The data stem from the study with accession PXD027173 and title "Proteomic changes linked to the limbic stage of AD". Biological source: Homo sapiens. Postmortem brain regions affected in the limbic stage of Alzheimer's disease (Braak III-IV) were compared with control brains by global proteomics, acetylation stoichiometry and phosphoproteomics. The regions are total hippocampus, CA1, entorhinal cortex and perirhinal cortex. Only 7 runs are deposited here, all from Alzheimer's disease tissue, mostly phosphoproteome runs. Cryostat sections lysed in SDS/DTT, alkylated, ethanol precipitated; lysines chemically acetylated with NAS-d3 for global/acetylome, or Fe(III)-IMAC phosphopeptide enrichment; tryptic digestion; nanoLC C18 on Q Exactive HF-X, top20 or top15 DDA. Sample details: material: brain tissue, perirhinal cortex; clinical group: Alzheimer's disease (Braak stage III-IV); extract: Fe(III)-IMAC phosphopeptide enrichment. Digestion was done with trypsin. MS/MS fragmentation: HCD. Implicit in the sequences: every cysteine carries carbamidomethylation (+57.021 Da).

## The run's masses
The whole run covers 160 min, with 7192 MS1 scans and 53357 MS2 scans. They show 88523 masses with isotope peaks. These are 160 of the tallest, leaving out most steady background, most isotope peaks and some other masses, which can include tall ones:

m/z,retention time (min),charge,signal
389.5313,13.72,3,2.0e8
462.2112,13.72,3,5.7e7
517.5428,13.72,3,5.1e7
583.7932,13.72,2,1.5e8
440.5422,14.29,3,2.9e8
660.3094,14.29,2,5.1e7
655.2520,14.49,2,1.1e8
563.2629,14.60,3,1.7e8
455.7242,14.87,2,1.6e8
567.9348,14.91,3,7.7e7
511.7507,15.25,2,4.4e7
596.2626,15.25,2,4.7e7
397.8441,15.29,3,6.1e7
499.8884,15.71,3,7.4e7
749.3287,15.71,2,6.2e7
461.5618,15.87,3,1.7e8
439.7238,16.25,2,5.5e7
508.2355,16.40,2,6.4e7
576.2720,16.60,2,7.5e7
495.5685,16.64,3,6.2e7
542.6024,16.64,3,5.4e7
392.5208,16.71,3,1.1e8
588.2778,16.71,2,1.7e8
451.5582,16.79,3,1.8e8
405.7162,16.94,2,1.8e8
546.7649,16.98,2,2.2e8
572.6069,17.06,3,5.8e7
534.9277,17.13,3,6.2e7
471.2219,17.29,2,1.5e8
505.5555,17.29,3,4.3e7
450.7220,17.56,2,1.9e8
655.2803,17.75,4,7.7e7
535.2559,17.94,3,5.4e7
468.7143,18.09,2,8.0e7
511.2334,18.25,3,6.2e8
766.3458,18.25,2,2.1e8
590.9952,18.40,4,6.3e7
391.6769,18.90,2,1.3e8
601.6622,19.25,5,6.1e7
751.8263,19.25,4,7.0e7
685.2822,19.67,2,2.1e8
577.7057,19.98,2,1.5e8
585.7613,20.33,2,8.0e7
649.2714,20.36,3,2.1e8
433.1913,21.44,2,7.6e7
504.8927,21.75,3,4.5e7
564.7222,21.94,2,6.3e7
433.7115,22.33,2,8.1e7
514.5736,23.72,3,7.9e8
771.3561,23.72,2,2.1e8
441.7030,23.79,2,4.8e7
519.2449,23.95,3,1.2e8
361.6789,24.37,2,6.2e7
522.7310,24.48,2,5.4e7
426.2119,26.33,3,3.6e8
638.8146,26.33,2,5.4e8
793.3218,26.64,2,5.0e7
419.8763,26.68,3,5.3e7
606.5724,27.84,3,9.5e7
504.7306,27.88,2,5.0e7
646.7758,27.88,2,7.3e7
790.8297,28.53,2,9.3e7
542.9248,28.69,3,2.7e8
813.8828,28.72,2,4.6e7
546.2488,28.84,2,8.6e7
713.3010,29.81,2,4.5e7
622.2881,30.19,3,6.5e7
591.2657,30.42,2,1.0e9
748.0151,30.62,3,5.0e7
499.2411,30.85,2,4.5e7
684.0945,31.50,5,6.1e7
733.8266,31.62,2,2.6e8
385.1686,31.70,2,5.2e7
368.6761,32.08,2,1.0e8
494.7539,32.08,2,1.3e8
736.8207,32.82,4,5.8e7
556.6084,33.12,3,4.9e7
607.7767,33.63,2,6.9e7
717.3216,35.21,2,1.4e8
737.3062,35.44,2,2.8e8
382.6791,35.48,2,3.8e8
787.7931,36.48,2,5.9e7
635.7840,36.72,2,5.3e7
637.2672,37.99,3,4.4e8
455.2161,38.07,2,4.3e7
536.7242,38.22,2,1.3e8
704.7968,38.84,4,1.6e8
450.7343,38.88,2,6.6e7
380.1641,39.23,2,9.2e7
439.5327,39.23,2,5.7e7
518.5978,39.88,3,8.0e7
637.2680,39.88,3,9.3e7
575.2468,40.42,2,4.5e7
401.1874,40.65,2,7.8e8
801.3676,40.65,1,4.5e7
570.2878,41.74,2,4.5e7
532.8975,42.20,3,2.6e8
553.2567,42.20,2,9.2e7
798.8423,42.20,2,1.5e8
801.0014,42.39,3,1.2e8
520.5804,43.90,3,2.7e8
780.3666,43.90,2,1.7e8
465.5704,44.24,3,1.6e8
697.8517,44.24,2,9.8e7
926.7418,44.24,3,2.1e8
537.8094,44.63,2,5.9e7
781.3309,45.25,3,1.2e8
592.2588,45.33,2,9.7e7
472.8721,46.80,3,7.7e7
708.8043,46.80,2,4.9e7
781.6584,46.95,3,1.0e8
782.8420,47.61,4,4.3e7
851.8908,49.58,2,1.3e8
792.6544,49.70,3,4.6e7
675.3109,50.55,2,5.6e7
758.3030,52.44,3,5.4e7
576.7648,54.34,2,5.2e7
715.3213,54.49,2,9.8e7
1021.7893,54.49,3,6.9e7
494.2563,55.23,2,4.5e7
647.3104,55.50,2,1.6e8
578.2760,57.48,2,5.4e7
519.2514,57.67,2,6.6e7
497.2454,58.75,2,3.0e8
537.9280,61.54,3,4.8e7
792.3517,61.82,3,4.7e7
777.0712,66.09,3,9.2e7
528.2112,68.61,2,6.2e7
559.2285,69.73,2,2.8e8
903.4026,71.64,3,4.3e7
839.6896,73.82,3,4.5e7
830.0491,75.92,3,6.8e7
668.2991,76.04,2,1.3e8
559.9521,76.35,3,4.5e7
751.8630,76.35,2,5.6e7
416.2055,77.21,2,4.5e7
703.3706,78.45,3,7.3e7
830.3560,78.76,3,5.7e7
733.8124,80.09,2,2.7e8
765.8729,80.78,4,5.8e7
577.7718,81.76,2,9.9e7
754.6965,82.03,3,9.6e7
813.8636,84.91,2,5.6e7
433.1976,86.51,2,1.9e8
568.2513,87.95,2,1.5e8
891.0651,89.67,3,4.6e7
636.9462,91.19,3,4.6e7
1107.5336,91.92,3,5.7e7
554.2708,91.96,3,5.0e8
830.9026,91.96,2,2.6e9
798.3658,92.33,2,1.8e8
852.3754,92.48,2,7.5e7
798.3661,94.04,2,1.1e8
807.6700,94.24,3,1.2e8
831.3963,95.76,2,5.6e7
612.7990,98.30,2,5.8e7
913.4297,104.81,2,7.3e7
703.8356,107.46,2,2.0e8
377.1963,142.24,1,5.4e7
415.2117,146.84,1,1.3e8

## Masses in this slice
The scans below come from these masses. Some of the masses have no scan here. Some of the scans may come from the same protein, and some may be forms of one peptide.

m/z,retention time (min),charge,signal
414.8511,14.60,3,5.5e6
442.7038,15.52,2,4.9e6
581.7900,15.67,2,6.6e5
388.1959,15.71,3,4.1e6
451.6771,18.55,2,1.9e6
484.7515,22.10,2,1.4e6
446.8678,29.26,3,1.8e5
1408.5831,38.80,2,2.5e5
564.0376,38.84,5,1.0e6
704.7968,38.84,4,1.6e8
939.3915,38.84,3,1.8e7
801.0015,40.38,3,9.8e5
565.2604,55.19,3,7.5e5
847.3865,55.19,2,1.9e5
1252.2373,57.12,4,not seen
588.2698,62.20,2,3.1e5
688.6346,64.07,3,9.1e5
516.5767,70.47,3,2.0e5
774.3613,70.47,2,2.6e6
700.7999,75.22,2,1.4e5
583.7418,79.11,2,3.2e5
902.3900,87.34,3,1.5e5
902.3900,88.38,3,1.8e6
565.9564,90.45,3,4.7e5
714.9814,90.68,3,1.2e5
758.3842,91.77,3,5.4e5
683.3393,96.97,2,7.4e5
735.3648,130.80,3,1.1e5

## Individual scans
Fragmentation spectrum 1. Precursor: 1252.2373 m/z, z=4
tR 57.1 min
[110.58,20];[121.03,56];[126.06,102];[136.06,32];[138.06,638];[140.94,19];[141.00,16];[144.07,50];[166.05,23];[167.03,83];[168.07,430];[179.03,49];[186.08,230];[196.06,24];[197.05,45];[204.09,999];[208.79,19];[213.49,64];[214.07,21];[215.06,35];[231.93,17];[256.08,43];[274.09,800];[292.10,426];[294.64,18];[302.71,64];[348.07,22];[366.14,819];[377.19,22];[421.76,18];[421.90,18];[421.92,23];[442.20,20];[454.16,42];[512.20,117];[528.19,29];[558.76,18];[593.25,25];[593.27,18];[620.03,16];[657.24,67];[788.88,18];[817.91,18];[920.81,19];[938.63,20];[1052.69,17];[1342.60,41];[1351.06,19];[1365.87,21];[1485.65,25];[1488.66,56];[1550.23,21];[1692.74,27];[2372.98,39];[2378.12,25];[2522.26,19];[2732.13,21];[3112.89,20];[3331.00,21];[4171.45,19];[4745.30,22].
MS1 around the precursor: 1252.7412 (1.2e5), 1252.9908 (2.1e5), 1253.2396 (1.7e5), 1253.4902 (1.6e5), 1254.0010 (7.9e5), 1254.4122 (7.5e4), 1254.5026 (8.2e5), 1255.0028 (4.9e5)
Identified fragments: no ion series assigned
What it could be: no confident match

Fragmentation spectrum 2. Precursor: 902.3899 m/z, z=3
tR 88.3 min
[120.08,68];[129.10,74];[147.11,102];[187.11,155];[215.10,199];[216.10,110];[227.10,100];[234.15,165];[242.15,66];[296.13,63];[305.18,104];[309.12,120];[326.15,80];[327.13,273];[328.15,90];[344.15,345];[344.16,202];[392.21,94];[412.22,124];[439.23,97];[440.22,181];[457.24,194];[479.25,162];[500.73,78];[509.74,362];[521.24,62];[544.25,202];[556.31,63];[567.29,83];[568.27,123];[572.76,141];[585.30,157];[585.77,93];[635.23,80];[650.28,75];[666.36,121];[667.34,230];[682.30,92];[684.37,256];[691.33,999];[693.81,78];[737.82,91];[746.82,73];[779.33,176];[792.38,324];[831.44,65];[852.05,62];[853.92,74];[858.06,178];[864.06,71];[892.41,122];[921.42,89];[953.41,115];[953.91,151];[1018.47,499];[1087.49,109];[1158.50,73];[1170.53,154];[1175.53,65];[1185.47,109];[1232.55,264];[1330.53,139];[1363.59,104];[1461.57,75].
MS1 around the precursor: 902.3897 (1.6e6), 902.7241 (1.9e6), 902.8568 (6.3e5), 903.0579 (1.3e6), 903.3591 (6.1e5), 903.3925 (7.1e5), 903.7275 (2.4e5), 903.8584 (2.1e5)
Identified fragments: 147.11 is y1 +K | 234.15 is y2 +S | 305.18 is y3 +A | 392.21 is y4 +S | 479.25 is y5 +S | 691.33 is y7 +PD | 792.38 is y8 +T | 921.42 is y9 +E | 1018.47 is y10 +P | 509.74 is y10²⁺ | 1185.47 is y11 +S[Phospho] | 216.10 is b2 +QS | 344.16 is b3 +Q | 457.24 is b4 +I | 585.30 is b5 +Q | 684.37 is b6 +V | 831.44 is b7 +F | 129.10 is y1-H2O | 500.73 is y10-H2O²⁺ | 1087.49 is y11-H3PO4 | 544.25 is y11-H3PO4²⁺ | 326.15 is b3-H2O | 327.13 is b3-NH3 | 439.23 is b4-H2O | 440.22 is b4-NH3 | 567.29 is b5-H2O | 568.27 is b5-NH3 | 666.36 is b6-H2O | 667.34 is b6-NH3 | 227.10 is internal PE | 242.15 is internal QI | 328.15 is internal PET | 120.08 is immonium F
What it could be:
#1 QSQIQVFEDGADTTS[Phospho]PETPDSSASK, probability 98%
From: Dynactin subunit 1 (DCTN1, Q14203)

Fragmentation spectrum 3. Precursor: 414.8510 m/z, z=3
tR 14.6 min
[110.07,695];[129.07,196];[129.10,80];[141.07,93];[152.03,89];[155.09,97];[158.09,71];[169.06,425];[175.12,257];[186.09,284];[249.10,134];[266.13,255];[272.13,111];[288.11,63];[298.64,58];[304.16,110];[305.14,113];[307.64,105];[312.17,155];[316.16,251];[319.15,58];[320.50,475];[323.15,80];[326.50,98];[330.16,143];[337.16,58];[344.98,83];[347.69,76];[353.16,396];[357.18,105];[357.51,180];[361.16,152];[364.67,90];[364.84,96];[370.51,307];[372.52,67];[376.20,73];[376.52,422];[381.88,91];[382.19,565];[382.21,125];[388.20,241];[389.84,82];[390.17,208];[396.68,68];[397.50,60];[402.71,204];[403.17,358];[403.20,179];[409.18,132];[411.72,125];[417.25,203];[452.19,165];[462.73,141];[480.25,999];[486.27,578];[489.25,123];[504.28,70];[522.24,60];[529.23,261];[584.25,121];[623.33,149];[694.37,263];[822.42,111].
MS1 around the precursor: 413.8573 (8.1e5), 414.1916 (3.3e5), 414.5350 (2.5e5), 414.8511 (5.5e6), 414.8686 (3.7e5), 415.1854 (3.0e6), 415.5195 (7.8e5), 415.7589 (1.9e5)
Identified fragments: 175.12 is y1 +R | 304.16 is y2 +E | 417.25 is y3 +L | 584.25 is y4 +S[Phospho] | 361.16 is y5²⁺ +H | 396.68 is y6²⁺ +A | 529.23 is y8²⁺ +HQ | 353.16 is y8³⁺ | 186.09 is b2 +GQ | 323.15 is b3 +H | 522.24 is b5 +QA | 330.16 is b6²⁺ +H | 486.27 is y4-H3PO4 | 623.33 is y5-H3PO4 | 312.17 is y5-H3PO4²⁺ | 694.37 is y6-H3PO4 | 347.69 is y6-H3PO4²⁺ | 822.42 is y7-H3PO4 | 411.72 is y7-H3PO4²⁺ | 452.19 is y7-NH3²⁺ | 480.25 is y8-H3PO4²⁺ | 169.06 is b2-NH3 | 305.14 is b3-H2O | 364.67 is b7-H3PO4²⁺ | 158.09 is a2 | 382.19 is parent-H3PO4³⁺ | 409.18 is parent-NH3³⁺ | 266.13 is internal QH | 337.16 is internal HQA | 110.07 is immonium H
What it could be:
#1 GQHQAHS[Phospho]LER, probability 99%
From: Myelin proteolipid protein (PLP1, P60201)

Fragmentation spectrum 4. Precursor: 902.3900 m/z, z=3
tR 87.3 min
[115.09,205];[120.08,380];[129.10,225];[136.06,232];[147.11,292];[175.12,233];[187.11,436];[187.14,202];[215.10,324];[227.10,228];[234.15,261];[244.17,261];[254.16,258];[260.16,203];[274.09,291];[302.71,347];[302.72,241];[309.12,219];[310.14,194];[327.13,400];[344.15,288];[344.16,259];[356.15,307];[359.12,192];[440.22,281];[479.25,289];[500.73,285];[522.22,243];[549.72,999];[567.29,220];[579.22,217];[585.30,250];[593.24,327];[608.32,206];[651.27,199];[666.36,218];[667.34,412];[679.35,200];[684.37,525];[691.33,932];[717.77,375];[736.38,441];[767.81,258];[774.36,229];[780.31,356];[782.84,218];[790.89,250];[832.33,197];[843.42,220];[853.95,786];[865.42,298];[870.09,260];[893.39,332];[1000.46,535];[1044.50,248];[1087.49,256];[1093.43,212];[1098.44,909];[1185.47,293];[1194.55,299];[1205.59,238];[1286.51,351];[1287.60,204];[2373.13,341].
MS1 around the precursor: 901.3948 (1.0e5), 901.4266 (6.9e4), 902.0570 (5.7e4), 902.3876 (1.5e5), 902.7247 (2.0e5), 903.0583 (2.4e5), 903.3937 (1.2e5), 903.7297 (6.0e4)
Same precursor as scan 2. A modification may sit on another residue here, which would move the fragments between the two sites. The peaks in common include scan 2's b3, b5, b6, y1, y2, y5, y7 and y11.
Identified fragments: 147.11 is y1 +K | 234.15 is y2 +S | 479.25 is y5 +SSA | 691.33 is y7 +PD | 1098.44 is y10 +PET[Phospho] | 549.72 is y10²⁺ | 1185.47 is y11 +S | 593.24 is y11²⁺ | 1286.51 is y12 +T | 344.16 is b3 +QSQ | 585.30 is b5 +IQ | 684.37 is b6 +V | 129.10 is y1-H2O | 774.36 is y8-H3PO4 | 1000.46 is y10-H3PO4 | 500.73 is y10-H3PO4²⁺ | 1087.49 is y11-H3PO4 | 327.13 is b3-NH3 | 440.22 is b4-NH3 | 567.29 is b5-H2O | 666.36 is b6-H2O | 667.34 is b6-NH3 | 227.10 is internal PE | 359.12 is internal DGAD | 120.08 is immonium F
What it could be:
#1 QSQIQVFEDGADTTSPET[Phospho]PDSSASK, probability 90%
From: Dynactin subunit 1 (DCTN1, Q14203)

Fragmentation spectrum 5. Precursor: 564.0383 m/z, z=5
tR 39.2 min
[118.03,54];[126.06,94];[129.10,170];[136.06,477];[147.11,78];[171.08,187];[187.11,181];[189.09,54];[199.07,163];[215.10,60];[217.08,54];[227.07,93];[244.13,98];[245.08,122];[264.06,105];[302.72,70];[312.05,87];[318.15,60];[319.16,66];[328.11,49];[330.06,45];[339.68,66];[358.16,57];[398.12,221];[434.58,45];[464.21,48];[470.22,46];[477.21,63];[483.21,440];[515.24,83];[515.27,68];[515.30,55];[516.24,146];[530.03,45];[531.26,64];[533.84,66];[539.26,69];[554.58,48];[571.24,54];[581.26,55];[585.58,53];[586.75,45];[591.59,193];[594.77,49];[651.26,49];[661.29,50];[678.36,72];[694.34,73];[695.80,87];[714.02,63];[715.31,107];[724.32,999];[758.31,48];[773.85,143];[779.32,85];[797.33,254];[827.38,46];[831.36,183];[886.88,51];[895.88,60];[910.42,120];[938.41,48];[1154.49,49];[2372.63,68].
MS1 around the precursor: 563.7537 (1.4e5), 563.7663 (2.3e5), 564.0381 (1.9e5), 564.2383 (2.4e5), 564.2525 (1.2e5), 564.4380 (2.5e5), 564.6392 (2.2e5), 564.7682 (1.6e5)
Identified fragments: 147.11 is y1 +K | 319.16 is y3 +GD | 539.26 is y9²⁺ | 661.29 is y11²⁺ +DE | 217.08 is b2 +ES | 586.75 is b10²⁺ | 129.10 is y1-H2O | 244.13 is y2-H2O | 594.77 is y10-H2O²⁺ | 695.80 is y12-H3PO4²⁺ | 724.32 is y13-H3PO4²⁺ | 773.85 is y14-H3PO4²⁺ | 831.36 is y15-H3PO4²⁺ | 895.88 is y16-H3PO4²⁺ | 199.07 is b2-H2O | 328.11 is b3-H2O | 571.24 is b5-H2O | 797.33 is b7-H2O | 910.42 is b8-H2O | 1154.49 is b10-H2O | 189.09 is a2 | 358.16 is internal IED | 470.22 is internal EDKP | 516.24 is internal EEEK
What it could be:
#1 ESEDKPEIEDVGS[Phospho]DEEEEKKDGDK, probability 90%
From: Heat shock protein HSP 90-alpha (HSP90AA1, P07900)

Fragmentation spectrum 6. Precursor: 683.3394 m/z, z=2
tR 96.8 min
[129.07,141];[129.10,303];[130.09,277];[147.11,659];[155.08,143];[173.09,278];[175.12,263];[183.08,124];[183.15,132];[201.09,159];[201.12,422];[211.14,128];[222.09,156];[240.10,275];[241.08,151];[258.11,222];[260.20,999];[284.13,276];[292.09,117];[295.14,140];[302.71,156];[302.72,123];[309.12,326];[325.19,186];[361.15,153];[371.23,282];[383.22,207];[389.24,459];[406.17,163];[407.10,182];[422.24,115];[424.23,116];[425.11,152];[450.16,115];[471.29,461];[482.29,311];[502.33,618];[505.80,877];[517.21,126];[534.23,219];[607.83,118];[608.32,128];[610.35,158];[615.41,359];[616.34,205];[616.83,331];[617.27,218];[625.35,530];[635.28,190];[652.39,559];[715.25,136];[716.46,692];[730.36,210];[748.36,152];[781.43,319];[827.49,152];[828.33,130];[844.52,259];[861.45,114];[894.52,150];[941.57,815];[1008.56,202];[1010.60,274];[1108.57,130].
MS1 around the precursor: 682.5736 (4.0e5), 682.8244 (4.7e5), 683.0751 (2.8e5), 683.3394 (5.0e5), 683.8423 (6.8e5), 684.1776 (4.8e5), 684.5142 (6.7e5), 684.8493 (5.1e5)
Identified fragments: 147.11 is y1 +K | 260.20 is y2 +L | 389.24 is y3 +E | 502.33 is y4 +L | 615.41 is y5 +L | 716.46 is y6 +T | 844.52 is y7 +Q | 941.57 is y8 +P | 471.29 is y8²⁺ | 1108.57 is y9 +S[Phospho] | 258.11 is b2 +EQ | 425.11 is b3 +S[Phospho] | 129.10 is y1-H2O | 130.09 is y1-NH3 | 371.23 is y3-H2O | 827.49 is y7-NH3 | 1010.60 is y9-H3PO4 | 505.80 is y9-H3PO4²⁺ | 240.10 is b2-H2O | 241.08 is b2-NH3 | 407.10 is b3-H2O
What it could be:
#1 EQS[Phospho]PQTLLELK, probability 99%
From: Protein phosphatase 1 regulatory inhibitor subunit 16B (PPP1R16B, Q96T49)

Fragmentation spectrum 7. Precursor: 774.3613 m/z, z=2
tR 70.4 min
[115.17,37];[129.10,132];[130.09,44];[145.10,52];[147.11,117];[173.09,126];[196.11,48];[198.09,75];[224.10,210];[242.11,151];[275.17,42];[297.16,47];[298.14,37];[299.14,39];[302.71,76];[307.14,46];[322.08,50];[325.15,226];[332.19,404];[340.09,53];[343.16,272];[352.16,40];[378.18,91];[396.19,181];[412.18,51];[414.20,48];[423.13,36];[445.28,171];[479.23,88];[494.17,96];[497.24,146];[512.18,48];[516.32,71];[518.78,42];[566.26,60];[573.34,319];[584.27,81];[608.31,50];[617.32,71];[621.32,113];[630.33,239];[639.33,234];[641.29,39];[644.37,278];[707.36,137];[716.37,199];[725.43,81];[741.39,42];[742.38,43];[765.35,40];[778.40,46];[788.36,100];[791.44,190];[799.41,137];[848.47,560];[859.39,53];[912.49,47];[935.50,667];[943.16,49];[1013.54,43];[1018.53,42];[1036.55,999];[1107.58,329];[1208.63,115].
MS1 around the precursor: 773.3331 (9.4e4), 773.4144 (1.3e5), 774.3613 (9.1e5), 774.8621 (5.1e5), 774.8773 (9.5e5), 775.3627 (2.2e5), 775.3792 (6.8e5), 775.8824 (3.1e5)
Identified fragments: 147.11 is y1 +K | 275.17 is y2 +Q | 332.19 is y3 +G | 445.28 is y4 +I | 516.32 is y5 +A | 573.34 is y6 +G | 644.37 is y7 +A | 791.44 is y8 +F | 848.47 is y9 +G | 935.50 is y10 +S | 1036.55 is y11 +T | 518.78 is y11²⁺ | 1107.58 is y12 +A | 1208.63 is y13 +T | 173.09 is b2 +AT | 340.09 is b3 +S[Phospho] | 512.18 is b5 +TA | 129.10 is y1-H2O | 130.09 is y1-NH3 | 1018.53 is y11-H2O | 639.33 is y14-H3PO4²⁺ | 242.11 is b3-H3PO4 | 322.08 is b3-H2O | 343.16 is b4-H3PO4 | 423.13 is b4-H2O | 414.20 is b5-H3PO4 | 494.17 is b5-H2O | 145.10 is a2 | 765.35 is parent-H2O²⁺
What it could be:
#1 ATS[Phospho]TATSGFAGAIGQK, probability 98%
From: Peroxisomal multifunctional enzyme type 2 (HSD17B4, P51659)

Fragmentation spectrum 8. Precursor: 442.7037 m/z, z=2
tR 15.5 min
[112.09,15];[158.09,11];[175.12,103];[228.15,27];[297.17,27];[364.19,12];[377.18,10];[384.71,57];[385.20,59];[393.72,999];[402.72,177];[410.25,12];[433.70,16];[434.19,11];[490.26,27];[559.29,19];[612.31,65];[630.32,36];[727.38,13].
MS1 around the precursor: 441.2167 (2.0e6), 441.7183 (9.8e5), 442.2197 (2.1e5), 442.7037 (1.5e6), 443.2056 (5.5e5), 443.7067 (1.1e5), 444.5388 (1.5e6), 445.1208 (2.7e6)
Identified fragments: 175.12 is y1 +R | 377.18 is y3 +SD | 490.26 is y4 +L | 228.15 is b2 +RA | 158.09 is y1-NH3 | 559.29 is y5-H3PO4 | 630.32 is y6-H3PO4 | 297.17 is b3-H3PO4 | 410.25 is b4-H3PO4 | 612.31 is b6-H3PO4 | 393.72 is parent-H3PO4²⁺ | 433.70 is parent-H2O²⁺ | 434.19 is parent-NH3²⁺ | 112.09 is immonium R-NH3
What it could be:
#1 RAS[Phospho]LSDR, probability 99%
From: Protein phosphatase 1 regulatory inhibitor subunit 16B (PPP1R16B, Q96T49)

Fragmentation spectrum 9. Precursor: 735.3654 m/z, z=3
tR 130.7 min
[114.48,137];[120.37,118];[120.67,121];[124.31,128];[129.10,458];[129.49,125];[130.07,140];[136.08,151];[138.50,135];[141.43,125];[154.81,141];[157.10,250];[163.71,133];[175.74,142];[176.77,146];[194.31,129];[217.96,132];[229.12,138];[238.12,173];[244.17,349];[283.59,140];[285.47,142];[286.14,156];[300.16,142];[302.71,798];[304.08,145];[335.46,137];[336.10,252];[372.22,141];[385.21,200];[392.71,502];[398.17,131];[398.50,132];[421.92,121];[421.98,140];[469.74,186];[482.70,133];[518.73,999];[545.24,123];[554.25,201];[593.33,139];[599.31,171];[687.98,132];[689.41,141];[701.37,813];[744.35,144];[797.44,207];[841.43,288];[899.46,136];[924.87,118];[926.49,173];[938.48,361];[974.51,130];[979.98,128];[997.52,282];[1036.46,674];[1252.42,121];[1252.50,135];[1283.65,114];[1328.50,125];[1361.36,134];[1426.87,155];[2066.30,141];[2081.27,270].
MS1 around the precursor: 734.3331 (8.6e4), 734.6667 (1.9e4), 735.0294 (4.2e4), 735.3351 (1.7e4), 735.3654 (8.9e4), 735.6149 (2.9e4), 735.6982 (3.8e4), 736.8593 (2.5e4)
Identified fragments: 244.17 is y2 +PK | 372.22 is y4 +GA | 701.37 is y7 +PTM | 1036.46 is y10 +PGT[Phospho] | 518.73 is y10²⁺ | 554.25 is y11²⁺ +A | 157.10 is b2 +GV | 385.21 is b4 +ID | 797.44 is b8 | 926.49 is b9 +E | 997.52 is b10 +A | 392.71 is y8-H3PO4²⁺ | 841.43 is y9-H3PO4 | 938.48 is y10-H3PO4 | 469.74 is y10-H3PO4²⁺ | 744.35 is y15-H2O²⁺ | 129.10 is a2 | 229.12 is internal ID | 300.16 is internal DLA | 336.10 is internal PGT[Phospho]
What it could be:
#1 GVIDLAEVEAVAPGT[Phospho]PTMGAPK selected as M+1, probability 99%
From: Myotubularin-related protein 5 (SBF1, O95248)

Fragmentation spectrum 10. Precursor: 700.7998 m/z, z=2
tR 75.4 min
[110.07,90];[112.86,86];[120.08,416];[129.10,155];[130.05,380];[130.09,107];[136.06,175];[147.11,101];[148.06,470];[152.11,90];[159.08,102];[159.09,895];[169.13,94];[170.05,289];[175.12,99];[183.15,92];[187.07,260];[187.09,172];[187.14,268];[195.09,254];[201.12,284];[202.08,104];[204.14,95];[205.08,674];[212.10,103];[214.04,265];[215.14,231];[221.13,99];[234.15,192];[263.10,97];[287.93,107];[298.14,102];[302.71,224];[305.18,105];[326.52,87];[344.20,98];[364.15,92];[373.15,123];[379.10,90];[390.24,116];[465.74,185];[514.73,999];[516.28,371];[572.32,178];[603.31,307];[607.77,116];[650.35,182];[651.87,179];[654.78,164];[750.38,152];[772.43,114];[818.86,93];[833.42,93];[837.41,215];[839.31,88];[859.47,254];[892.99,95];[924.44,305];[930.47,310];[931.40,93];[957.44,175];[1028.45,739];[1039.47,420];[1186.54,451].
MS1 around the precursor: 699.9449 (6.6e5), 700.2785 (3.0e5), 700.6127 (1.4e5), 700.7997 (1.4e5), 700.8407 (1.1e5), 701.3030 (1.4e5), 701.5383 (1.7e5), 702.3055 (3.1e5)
Identified fragments: 147.11 is y1 +K | 234.15 is y2 +S | 390.24 is y4 +GV | 650.35 is y6 +PY | 931.40 is y8 +NS[Phospho] | 1028.45 is y9 +P | 514.73 is y9²⁺ | 607.77 is y10²⁺ +W | 187.07 is b2 +EG | 373.15 is b3 +W | 129.10 is y1-H2O | 130.09 is y1-NH3 | 833.42 is y8-H3PO4 | 930.47 is y9-H3PO4 | 465.74 is y9-H3PO4²⁺ | 159.08 is a2 | 379.10 is internal PNS[Phospho] | 159.09 is immonium W
What it could be:
#1 EGWPNS[Phospho]PYGVSK, probability 99%
From: Carbonyl reductase [NADPH] 3 (CBR3, O75828)
Another precursor seems to contribute: LTFDSSFSPNTGK (2+, m/z 700.84): 204.14 is y2 | 215.14 is b2 | 305.18 is y3 | 516.28 is y5 | 603.31 is y6 | 750.38 is y7 | 837.41 is y8 | 924.44 is y9 | 1039.47 is y10 | 1186.54 is y11

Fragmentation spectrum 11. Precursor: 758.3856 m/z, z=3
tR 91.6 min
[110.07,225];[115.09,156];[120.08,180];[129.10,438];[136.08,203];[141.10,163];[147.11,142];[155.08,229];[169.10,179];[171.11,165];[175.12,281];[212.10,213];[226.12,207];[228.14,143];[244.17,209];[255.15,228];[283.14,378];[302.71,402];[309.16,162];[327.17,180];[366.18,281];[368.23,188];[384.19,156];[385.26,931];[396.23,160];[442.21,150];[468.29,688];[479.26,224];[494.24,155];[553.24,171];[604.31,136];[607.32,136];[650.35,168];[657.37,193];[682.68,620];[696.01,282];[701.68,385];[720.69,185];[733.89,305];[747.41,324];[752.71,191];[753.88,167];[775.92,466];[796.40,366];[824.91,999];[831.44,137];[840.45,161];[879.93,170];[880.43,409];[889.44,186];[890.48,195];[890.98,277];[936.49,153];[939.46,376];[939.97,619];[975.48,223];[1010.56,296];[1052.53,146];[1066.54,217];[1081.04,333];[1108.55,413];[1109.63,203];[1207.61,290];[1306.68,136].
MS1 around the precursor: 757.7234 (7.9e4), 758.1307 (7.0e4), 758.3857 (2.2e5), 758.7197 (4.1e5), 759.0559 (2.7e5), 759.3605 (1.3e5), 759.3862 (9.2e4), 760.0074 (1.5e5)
Identified fragments: 175.12 is y1 +R | 385.26 is y3 +PI | 936.49 is y7 | 1108.55 is y9 +GD | 1207.61 is y10 +V | 604.31 is y10²⁺ | 1306.68 is y11 +V | 796.40 is y14²⁺ +PGM | 824.91 is y15²⁺ +G | 939.46 is y17²⁺ +TQ | 682.68 is y19³⁺ +PA | 701.68 is y20³⁺ +G | 720.69 is y21³⁺ +G | 171.11 is b2 +IG | 228.14 is b3 +G | 396.23 is b5 +PA | 1066.54 is b12 | 368.23 is y3-NH3 | 468.29 is y4-H3PO4 | 1010.56 is y9-H3PO4 | 1109.63 is y10-H3PO4 | 747.41 is y14-H3PO4²⁺ | 775.92 is y15-H3PO4²⁺ | 879.93 is y16-H2O²⁺ | 880.43 is y16-NH3²⁺ | 890.48 is y17-H3PO4²⁺ | 479.26 is b6-H2O | 607.32 is b7-H2O | 752.71 is parent-NH3³⁺ | 141.10 is internal PA-CO | 155.08 is internal GP | 169.10 is internal PA | 212.10 is internal GGP | 226.12 is internal GPA | 283.14 is internal QGP | 327.17 is internal GPAT | 384.19 is internal TQGP | 890.98 is y17-H3PO4²⁺+i | 939.97 is y17²⁺+i
What it could be:
#1 IGGPATQGPGMVVGDELKT[Phospho]PIR, probability 99%
From: Protein transport protein Sec23A (SEC23A, Q15436)

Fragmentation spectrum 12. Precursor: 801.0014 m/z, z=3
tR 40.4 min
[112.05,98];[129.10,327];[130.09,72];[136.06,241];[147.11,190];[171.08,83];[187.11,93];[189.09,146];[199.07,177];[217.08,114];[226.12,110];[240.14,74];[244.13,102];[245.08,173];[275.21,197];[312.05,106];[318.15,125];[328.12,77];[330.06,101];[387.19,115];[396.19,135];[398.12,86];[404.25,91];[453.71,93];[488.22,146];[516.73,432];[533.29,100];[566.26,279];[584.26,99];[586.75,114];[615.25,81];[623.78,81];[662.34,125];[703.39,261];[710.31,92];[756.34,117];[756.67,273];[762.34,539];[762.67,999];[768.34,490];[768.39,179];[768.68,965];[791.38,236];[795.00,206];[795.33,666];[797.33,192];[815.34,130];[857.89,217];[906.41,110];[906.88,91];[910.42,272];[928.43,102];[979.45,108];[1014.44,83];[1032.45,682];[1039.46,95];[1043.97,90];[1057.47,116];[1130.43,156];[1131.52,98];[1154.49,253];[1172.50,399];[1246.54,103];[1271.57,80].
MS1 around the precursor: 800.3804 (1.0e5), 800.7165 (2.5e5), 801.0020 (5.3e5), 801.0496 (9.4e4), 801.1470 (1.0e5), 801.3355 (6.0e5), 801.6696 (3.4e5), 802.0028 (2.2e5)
Compared with scan 5, the neutral mass is about 415.17 Da lighter. Shared peaks include scan 5's b2, b10²⁺ and y1. Moved by the same mass, divided by the ion's charge: scan 5's y11²⁺ to 453.71 (y7²⁺ here).
Identified fragments: 147.11 is y1 +K | 275.21 is y2 +K | 404.25 is y3 +E | 533.29 is y4 +E | 662.34 is y5 +E | 791.38 is y6 +E | 396.19 is y6²⁺ | 906.41 is y7 +D | 453.71 is y7²⁺ | 1130.43 is y9 +GS[Phospho] | 615.25 is y10²⁺ +V | 906.88 is y15²⁺ | 217.08 is b2 +ES | 815.34 is b7 | 928.43 is b8 +I | 1057.47 is b9 +E | 1172.50 is b10 +D | 586.75 is b10²⁺ | 1271.57 is b11 +V | 129.10 is y1-H2O | 130.09 is y1-NH3 | 387.19 is y6-H2O²⁺ | 488.22 is y8-H3PO4²⁺ | 1032.45 is y9-H3PO4 | 516.73 is y9-H3PO4²⁺ | 1131.52 is y10-H3PO4 | 566.26 is y10-H3PO4²⁺ | 1246.54 is y11-H3PO4 | 623.78 is y11-H3PO4²⁺ | 857.89 is y15-H3PO4²⁺ | 979.45 is y17-H3PO4²⁺ | 1043.97 is y18-H3PO4²⁺ | 199.07 is b2-H2O | 328.12 is b3-H2O | 797.33 is b7-H2O | 910.42 is b8-H2O | 1039.46 is b9-H2O | 1154.49 is b10-H2O | 189.09 is a2 | 768.34 is parent-H3PO4³⁺ | 795.00 is parent-H2O³⁺ | 795.33 is parent-NH3³⁺ | 244.13 is internal DK | 245.08 is internal ED | 584.26 is internal PEIED | 768.68 is parent-H3PO4³⁺+i
What it could be:
#1 ESEDKPEIEDVGS[Phospho]DEEEEKK, probability 99%
From: Heat shock protein HSP 90-alpha (HSP90AA1, P07900)

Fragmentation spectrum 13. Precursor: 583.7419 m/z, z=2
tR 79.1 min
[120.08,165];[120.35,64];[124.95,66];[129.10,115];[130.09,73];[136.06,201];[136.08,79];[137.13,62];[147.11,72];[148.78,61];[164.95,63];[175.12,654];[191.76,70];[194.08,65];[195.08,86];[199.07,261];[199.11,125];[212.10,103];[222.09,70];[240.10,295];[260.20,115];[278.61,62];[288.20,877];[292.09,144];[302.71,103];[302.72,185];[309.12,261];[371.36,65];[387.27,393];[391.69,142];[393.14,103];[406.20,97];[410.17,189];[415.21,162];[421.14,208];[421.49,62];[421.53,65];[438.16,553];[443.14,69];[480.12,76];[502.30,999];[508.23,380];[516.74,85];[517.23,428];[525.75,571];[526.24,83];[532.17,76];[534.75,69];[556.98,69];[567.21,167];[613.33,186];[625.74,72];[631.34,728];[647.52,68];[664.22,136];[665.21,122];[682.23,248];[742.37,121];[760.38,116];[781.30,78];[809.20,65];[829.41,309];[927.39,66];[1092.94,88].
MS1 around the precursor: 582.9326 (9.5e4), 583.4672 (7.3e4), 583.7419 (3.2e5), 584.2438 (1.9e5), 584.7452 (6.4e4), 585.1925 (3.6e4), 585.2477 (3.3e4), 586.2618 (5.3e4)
Identified fragments: 175.12 is y1 +R | 288.20 is y2 +L | 387.27 is y3 +V | 502.30 is y4 +D | 631.34 is y5 +E | 760.38 is y6 +E | 927.39 is y7 +S[Phospho] | 240.10 is b2 +[Gln->pyro-Glu]-QQ | 613.33 is y5-H2O | 742.37 is y6-H2O | 829.41 is y7-H3PO4 | 415.21 is y7-H3PO4²⁺ | 222.09 is b2-H2O | 309.12 is b3-H3PO4 | 438.16 is b4-H3PO4 | 567.21 is b5-H3PO4 | 682.23 is b6-H3PO4 | 781.30 is b7-H3PO4 | 212.10 is a2 | 534.75 is parent-H3PO4²⁺
What it could be:
#1 [Gln->pyro-Glu]-QQS[Phospho]EEDVLR, probability 99%
From: CUGBP Elav-like family member 5 (CELF5, Q8N6W0)

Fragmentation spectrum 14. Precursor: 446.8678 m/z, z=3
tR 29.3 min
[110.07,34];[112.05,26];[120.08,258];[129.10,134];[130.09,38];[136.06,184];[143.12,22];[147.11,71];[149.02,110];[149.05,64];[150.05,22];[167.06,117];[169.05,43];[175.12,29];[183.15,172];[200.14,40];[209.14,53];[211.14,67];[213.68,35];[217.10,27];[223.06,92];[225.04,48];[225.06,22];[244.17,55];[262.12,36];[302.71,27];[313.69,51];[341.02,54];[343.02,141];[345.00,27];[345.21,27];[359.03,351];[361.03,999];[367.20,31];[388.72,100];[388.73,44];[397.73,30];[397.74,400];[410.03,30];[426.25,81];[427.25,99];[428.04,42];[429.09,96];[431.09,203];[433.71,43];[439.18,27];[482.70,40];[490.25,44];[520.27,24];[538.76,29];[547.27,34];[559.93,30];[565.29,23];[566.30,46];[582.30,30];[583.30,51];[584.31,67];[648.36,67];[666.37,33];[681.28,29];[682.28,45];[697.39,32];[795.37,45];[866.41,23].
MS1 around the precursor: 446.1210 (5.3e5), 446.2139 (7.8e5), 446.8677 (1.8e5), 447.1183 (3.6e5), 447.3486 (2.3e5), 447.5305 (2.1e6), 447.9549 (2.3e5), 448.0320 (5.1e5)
Identified fragments: 147.11 is y1 +K | 244.17 is y2 +P | 439.18 is y7²⁺ | 482.70 is y8²⁺ +S | 262.12 is b2 +FN | 129.10 is y1-H2O | 130.09 is y1-NH3 | 866.41 is y8-H3PO4 | 433.71 is y8-H3PO4²⁺ | 490.25 is y9-H3PO4²⁺ | 547.27 is y10-H3PO4²⁺ | 110.07 is immonium H | 120.08 is immonium F
What it could be:
#1 FNISSHNQS[Phospho]PK, probability 80%
#2 FNISS[Phospho]HNQSPK, probability 5%
From: Anaphase-promoting complex subunit 1 (ANAPC1, Q9H1A4)

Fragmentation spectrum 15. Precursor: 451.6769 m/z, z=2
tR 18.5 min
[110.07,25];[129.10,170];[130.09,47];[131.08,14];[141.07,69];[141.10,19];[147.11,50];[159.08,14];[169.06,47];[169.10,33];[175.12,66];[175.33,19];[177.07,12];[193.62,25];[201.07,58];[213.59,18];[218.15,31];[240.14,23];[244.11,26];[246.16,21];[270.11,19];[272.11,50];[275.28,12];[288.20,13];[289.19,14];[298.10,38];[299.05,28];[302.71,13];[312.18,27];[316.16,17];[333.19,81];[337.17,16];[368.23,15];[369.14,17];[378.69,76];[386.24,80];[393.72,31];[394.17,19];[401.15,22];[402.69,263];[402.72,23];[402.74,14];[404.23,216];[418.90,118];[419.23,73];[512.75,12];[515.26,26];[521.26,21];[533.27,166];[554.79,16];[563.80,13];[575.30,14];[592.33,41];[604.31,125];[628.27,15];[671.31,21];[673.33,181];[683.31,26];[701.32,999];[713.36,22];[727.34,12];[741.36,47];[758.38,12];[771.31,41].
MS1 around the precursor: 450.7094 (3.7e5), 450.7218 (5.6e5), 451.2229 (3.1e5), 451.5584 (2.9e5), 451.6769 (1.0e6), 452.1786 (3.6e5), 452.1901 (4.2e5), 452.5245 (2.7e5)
Identified fragments: 175.12 is y1 +R | 246.16 is y2 +A | 333.19 is y3 +S | 404.23 is y4 +A | 533.27 is y5 +E | 604.31 is y6 +A | 771.31 is y7 +S[Phospho] | 299.05 is b2 +MS[Phospho] | 316.16 is y3-NH3 | 515.26 is y5-H2O | 673.33 is y7-H3PO4 | 337.17 is y7-H3PO4²⁺ | 201.07 is b2-H3PO4 | 272.11 is b3-H3PO4 | 401.15 is b4-H3PO4 | 402.69 is parent-H3PO4²⁺
What it could be:
#1 MS[Phospho]AEASAR, probability 99%
From: Dynactin subunit 1 (DCTN1, Q14203)

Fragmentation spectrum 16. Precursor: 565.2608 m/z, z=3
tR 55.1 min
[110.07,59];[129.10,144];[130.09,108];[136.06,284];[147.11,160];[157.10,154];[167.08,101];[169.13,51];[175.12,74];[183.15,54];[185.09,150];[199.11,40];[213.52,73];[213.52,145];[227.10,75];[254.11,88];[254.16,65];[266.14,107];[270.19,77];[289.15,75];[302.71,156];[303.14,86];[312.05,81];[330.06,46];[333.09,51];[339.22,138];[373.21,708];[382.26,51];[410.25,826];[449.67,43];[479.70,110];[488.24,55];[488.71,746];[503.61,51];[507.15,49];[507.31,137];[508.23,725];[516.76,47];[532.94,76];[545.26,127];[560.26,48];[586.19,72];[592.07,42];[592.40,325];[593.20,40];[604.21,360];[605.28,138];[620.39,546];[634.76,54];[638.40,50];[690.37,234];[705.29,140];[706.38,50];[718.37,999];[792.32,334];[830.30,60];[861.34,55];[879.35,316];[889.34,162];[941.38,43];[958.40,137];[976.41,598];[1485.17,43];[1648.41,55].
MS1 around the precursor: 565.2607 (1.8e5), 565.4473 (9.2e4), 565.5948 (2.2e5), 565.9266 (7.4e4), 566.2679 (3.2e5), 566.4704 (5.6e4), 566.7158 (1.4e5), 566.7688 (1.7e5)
Identified fragments: 147.11 is y1 +K | 373.21 is y3 +PE | 488.24 is y4 +D | 545.26 is y5 +G | 705.29 is y6 +C | 792.32 is y7 +S | 879.35 is y8 +S | 976.41 is y9 +P | 488.71 is y9²⁺ | 270.19 is b2 +RL | 508.23 is b4 +S[Phospho]A | 605.28 is b5 +P | 303.14 is b5²⁺ | 718.37 is b6 +L | 129.10 is y1-H2O | 130.09 is y1-NH3 | 861.34 is y8-H2O | 958.40 is y9-H2O | 479.70 is y9-H2O²⁺ | 339.22 is b3-H3PO4 | 410.25 is b4-H3PO4 | 507.31 is b5-H3PO4 | 254.16 is b5-H3PO4²⁺ | 620.39 is b6-H3PO4 | 690.37 is a6 | 157.10 is internal PS-CO | 167.08 is internal PS-H2O | 185.09 is internal PS | 199.11 is internal PE-CO | 227.10 is internal PE | 333.09 is internal CGD | 604.21 is internal PSSCGD
What it could be:
#1 RLS[Phospho]APLPSSCGDPEK, probability 99%
From: E3 ubiquitin-protein ligase RNF31 (RNF31, Q96EP0)

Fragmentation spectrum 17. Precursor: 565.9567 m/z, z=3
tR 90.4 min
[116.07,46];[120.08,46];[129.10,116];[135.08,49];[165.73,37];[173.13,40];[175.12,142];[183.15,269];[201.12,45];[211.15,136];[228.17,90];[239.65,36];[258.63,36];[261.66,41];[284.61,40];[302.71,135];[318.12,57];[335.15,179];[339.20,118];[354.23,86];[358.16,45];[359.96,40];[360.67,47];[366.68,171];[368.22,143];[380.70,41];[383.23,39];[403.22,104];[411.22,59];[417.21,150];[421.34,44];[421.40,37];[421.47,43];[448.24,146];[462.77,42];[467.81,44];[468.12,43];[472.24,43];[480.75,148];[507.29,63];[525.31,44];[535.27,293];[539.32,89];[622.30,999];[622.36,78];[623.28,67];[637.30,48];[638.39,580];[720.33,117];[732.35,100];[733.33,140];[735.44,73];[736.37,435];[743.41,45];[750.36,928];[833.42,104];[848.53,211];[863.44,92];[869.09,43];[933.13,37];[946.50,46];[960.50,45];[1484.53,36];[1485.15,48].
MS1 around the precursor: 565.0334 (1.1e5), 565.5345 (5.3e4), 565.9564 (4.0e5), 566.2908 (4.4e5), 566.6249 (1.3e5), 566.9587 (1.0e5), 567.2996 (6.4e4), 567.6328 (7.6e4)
Identified fragments: 175.12 is y1 +R | 335.15 is y2 +C | 448.24 is y3 +L | 535.27 is y4 +S | 622.30 is y5 +S | 750.36 is y6 +Q | 863.44 is y7 +I | 960.50 is y8 +P | 480.75 is y8²⁺ | 228.17 is b2 +VK | 623.28 is b5 +S[Phospho]ID | 736.37 is b6 +L | 833.42 is b7 +P | 417.21 is b7²⁺ | 946.50 is b8 +I | 318.12 is y2-NH3 | 732.35 is y6-H2O | 733.33 is y6-NH3 | 366.68 is y6-H2O²⁺ | 472.24 is y8-NH3²⁺ | 211.15 is b2-NH3 | 525.31 is b5-H3PO4 | 638.39 is b6-H3PO4 | 735.44 is b7-H3PO4 | 368.22 is b7-H3PO4²⁺ | 848.53 is b8-H3PO4 | 173.13 is internal SL-CO | 201.12 is internal SL | 339.20 is internal PIQ
What it could be:
#1 VKS[Phospho]IDLPIQSSLCR, probability 99%
From: Heat shock 70 kDa protein 4L (HSPA4L, O95757)

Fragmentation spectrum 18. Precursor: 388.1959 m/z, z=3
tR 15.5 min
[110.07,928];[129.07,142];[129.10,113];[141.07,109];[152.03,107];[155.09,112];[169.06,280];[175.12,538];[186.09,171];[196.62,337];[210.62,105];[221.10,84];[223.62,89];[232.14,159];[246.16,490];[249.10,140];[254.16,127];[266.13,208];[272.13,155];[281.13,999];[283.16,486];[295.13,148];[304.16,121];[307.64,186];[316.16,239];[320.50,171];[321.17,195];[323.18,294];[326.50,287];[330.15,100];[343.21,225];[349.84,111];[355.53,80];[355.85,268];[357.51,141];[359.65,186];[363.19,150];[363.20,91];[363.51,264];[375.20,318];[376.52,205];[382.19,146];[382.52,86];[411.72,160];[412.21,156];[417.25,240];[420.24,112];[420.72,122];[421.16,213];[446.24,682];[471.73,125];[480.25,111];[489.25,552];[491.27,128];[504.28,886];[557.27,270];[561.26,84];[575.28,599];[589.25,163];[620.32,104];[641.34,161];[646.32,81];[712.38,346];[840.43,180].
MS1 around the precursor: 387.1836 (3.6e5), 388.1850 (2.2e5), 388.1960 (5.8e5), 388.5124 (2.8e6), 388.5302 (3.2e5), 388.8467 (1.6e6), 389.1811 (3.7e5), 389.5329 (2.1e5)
Compared with scan 3, this peptide measures about 79.97 Da lighter. Recurring here: scan 3's b2, b6²⁺, y1, y2 and y3. Shifted by that mass, divided by the ion's charge: scan 3's y4 to 504.28, y5²⁺ to 321.17, y8²⁺ to 489.25, y8³⁺ to 326.50.
Identified fragments: 175.12 is y1 +R | 304.16 is y2 +E | 417.25 is y3 +L | 504.28 is y4 +S | 641.34 is y5 +H | 321.17 is y5²⁺ | 712.38 is y6 +A | 840.43 is y7 +Q | 420.72 is y7²⁺ | 489.25 is y8²⁺ +H | 326.50 is y8³⁺ | 186.09 is b2 +GQ | 330.15 is b6²⁺ | 411.72 is y7-H2O²⁺ | 412.21 is y7-NH3²⁺ | 480.25 is y8-H2O²⁺ | 169.06 is b2-NH3 | 382.19 is parent-H2O³⁺ | 382.52 is parent-NH3³⁺ | 110.07 is immonium H
What it could be:
#1 GQHQAHSLER, probability 99%
From: Myelin proteolipid protein (PLP1, P60201)

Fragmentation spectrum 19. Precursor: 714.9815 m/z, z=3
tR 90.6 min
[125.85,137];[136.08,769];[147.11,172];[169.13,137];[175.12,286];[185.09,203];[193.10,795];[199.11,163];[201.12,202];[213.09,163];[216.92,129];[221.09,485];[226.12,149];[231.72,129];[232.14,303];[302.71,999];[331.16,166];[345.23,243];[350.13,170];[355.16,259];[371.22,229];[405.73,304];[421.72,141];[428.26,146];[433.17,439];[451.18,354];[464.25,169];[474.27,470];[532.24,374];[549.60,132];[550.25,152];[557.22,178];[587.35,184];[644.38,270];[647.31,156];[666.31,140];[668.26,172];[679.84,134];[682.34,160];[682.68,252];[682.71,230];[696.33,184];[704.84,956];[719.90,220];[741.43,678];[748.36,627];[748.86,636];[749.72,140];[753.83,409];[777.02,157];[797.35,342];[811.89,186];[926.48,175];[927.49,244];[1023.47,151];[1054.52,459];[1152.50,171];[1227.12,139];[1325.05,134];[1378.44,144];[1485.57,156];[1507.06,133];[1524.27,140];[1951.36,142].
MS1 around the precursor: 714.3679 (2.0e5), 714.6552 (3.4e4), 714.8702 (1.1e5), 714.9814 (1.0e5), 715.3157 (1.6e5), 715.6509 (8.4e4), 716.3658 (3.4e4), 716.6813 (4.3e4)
Identified fragments: 175.12 is y1 +R | 232.14 is y2 +G | 345.23 is y3 +L | 474.27 is y4 +E | 587.35 is y5 +L | 644.38 is y6 +G | 741.43 is y7 +P | 371.22 is y7²⁺ | 1152.50 is y10 +DES[Phospho] | 753.83 is y13²⁺ +PEQ | 797.35 is y14²⁺ +S | 221.09 is b2 +GY | 350.13 is b3 +E | 451.18 is b4 +T | 550.25 is b5 +V | 405.73 is y8-H3PO4²⁺ | 1054.52 is y10-H3PO4 | 704.84 is y13-H3PO4²⁺ | 748.36 is y14-H3PO4²⁺ | 433.17 is b4-H2O | 532.24 is b5-H2O | 193.10 is a2 | 185.09 is internal SP | 201.12 is internal TV | 355.16 is internal PEQ | 136.08 is immonium Y | 748.86 is y14-H3PO4²⁺+i
What it could be:
#1 GYETVSPEQDES[Phospho]PGLELGR, probability 99%
From: Leucine-rich repeat transmembrane neuronal protein 4 (LRRTM4, Q86VH4)

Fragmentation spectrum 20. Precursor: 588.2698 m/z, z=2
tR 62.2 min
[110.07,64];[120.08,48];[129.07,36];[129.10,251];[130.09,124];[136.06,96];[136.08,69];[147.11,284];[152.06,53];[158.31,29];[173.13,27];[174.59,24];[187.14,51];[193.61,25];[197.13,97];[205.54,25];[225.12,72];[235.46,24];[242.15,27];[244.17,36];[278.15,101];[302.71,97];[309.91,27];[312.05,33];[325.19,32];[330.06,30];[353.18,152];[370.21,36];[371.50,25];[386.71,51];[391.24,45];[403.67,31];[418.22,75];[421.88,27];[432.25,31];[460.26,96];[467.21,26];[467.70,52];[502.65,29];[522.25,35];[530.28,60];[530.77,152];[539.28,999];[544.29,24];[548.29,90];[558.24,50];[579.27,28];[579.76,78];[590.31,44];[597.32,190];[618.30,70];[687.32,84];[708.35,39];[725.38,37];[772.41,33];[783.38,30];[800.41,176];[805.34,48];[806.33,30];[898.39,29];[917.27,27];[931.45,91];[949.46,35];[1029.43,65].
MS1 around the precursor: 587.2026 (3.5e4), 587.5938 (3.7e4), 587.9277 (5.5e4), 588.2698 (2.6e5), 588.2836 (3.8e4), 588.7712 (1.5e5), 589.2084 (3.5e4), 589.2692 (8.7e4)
Identified fragments: 147.11 is y1 +K | 278.15 is y2 +M | 391.24 is y3 +L | 558.24 is y4 +S[Phospho] | 225.12 is b2 +[Gln->pyro-Glu]-QL | 353.18 is b3 +Q | 618.30 is b5 +QH | 898.39 is b7 +S[Phospho]L | 1029.43 is b8 +M | 129.10 is y1-H2O | 130.09 is y1-NH3 | 460.26 is y4-H3PO4 | 597.32 is y5-H3PO4 | 725.38 is y6-H3PO4 | 805.34 is y6-H2O | 806.33 is y6-NH3 | 403.67 is y6-NH3²⁺ | 467.21 is y7-H2O²⁺ | 467.70 is y7-NH3²⁺ | 687.32 is b6-H3PO4 | 800.41 is b7-H3PO4 | 931.45 is b8-H3PO4 | 197.13 is a2 | 325.19 is a3 | 590.31 is a5 | 539.28 is parent-H3PO4²⁺ | 579.27 is parent-H2O²⁺ | 579.76 is parent-NH3²⁺ | 242.15 is internal LQ | 370.21 is internal LQQ | 110.07 is immonium H
What it could be:
#1 [Gln->pyro-Glu]-QLQQHS[Phospho]LMK, probability 99%
From: Leucine-rich repeat transmembrane neuronal protein 4 (LRRTM4, Q86VH4)

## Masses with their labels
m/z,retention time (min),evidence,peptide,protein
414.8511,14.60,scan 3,GQHQAHS[Phospho]LER,PLP1
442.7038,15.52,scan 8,RAS[Phospho]LSDR,PPP1R16B
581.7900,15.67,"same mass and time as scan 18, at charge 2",GQHQAHSLER,PLP1
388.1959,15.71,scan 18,GQHQAHSLER,PLP1
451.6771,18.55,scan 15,MS[Phospho]AEASAR,DCTN1
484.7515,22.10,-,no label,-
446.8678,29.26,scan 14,FNISSHNQS[Phospho]PK (site uncertain),ANAPC1
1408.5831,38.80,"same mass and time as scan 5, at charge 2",ESEDKPEIEDVGS[Phospho]DEEEEKKDGDK,HSP90AA1
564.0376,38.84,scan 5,ESEDKPEIEDVGS[Phospho]DEEEEKKDGDK,HSP90AA1
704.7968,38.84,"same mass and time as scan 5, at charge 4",ESEDKPEIEDVGS[Phospho]DEEEEKKDGDK,HSP90AA1
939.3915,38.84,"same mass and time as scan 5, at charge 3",ESEDKPEIEDVGS[Phospho]DEEEEKKDGDK,HSP90AA1
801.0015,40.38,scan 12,ESEDKPEIEDVGS[Phospho]DEEEEKK,HSP90AA1
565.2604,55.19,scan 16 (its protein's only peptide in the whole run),RLS[Phospho]APLPSSCGDPEK,RNF31 (rests on one peptide)
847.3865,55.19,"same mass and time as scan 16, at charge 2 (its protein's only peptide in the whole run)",RLS[Phospho]APLPSSCGDPEK,RNF31 (rests on one peptide)
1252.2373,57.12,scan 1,no label,-
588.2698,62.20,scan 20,[Gln->pyro-Glu]-QLQQHS[Phospho]LMK,LRRTM4
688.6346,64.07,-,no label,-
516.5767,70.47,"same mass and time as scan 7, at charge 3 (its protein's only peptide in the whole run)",ATS[Phospho]TATSGFAGAIGQK,HSD17B4 (rests on one peptide)
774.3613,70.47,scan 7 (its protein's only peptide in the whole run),ATS[Phospho]TATSGFAGAIGQK,HSD17B4 (rests on one peptide)
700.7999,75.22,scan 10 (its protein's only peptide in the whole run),EGWPNS[Phospho]PYGVSK,CBR3 (rests on one peptide)
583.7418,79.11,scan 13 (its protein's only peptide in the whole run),[Gln->pyro-Glu]-QQS[Phospho]EEDVLR,CELF5 (rests on one peptide)
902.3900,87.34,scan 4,QSQIQVFEDGADTTSPET[Phospho]PDSSASK,DCTN1
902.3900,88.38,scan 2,QSQIQVFEDGADTTS[Phospho]PETPDSSASK,DCTN1
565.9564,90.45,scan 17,VKS[Phospho]IDLPIQSSLCR,HSPA4L
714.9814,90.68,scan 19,GYETVSPEQDES[Phospho]PGLELGR,LRRTM4
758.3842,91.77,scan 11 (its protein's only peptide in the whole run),IGGPATQGPGMVVGDELKT[Phospho]PIR,SEC23A (rests on one peptide)
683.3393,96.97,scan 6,EQS[Phospho]PQTLLELK,PPP1R16B
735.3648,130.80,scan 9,GVIDLAEVEAVAPGT[Phospho]PTMGAPK selected as M+1,SBF1

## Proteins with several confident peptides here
- Scans 2, 4 and 15: 2 peptides of Dynactin subunit 1 (DCTN1, Q14203). These scans cover residues 18-25 and 91-115 of its 1278 residues.
- Scans 5 and 12: 2 peptides of Heat shock protein HSP 90-alpha (HSP90AA1, P07900). These scans cover residues 251-274 of its 732 residues.
- Scans 6 and 8: 2 peptides of Protein phosphatase 1 regulatory inhibitor subunit 16B (PPP1R16B, Q96T49). These scans cover residues 348-354 and 474-484 of its 567 residues.
- Scans 19 and 20: 2 peptides of Leucine-rich repeat transmembrane neuronal protein 4 (LRRTM4, Q86VH4). These scans cover residues 456-464 and 549-567 of its 590 residues.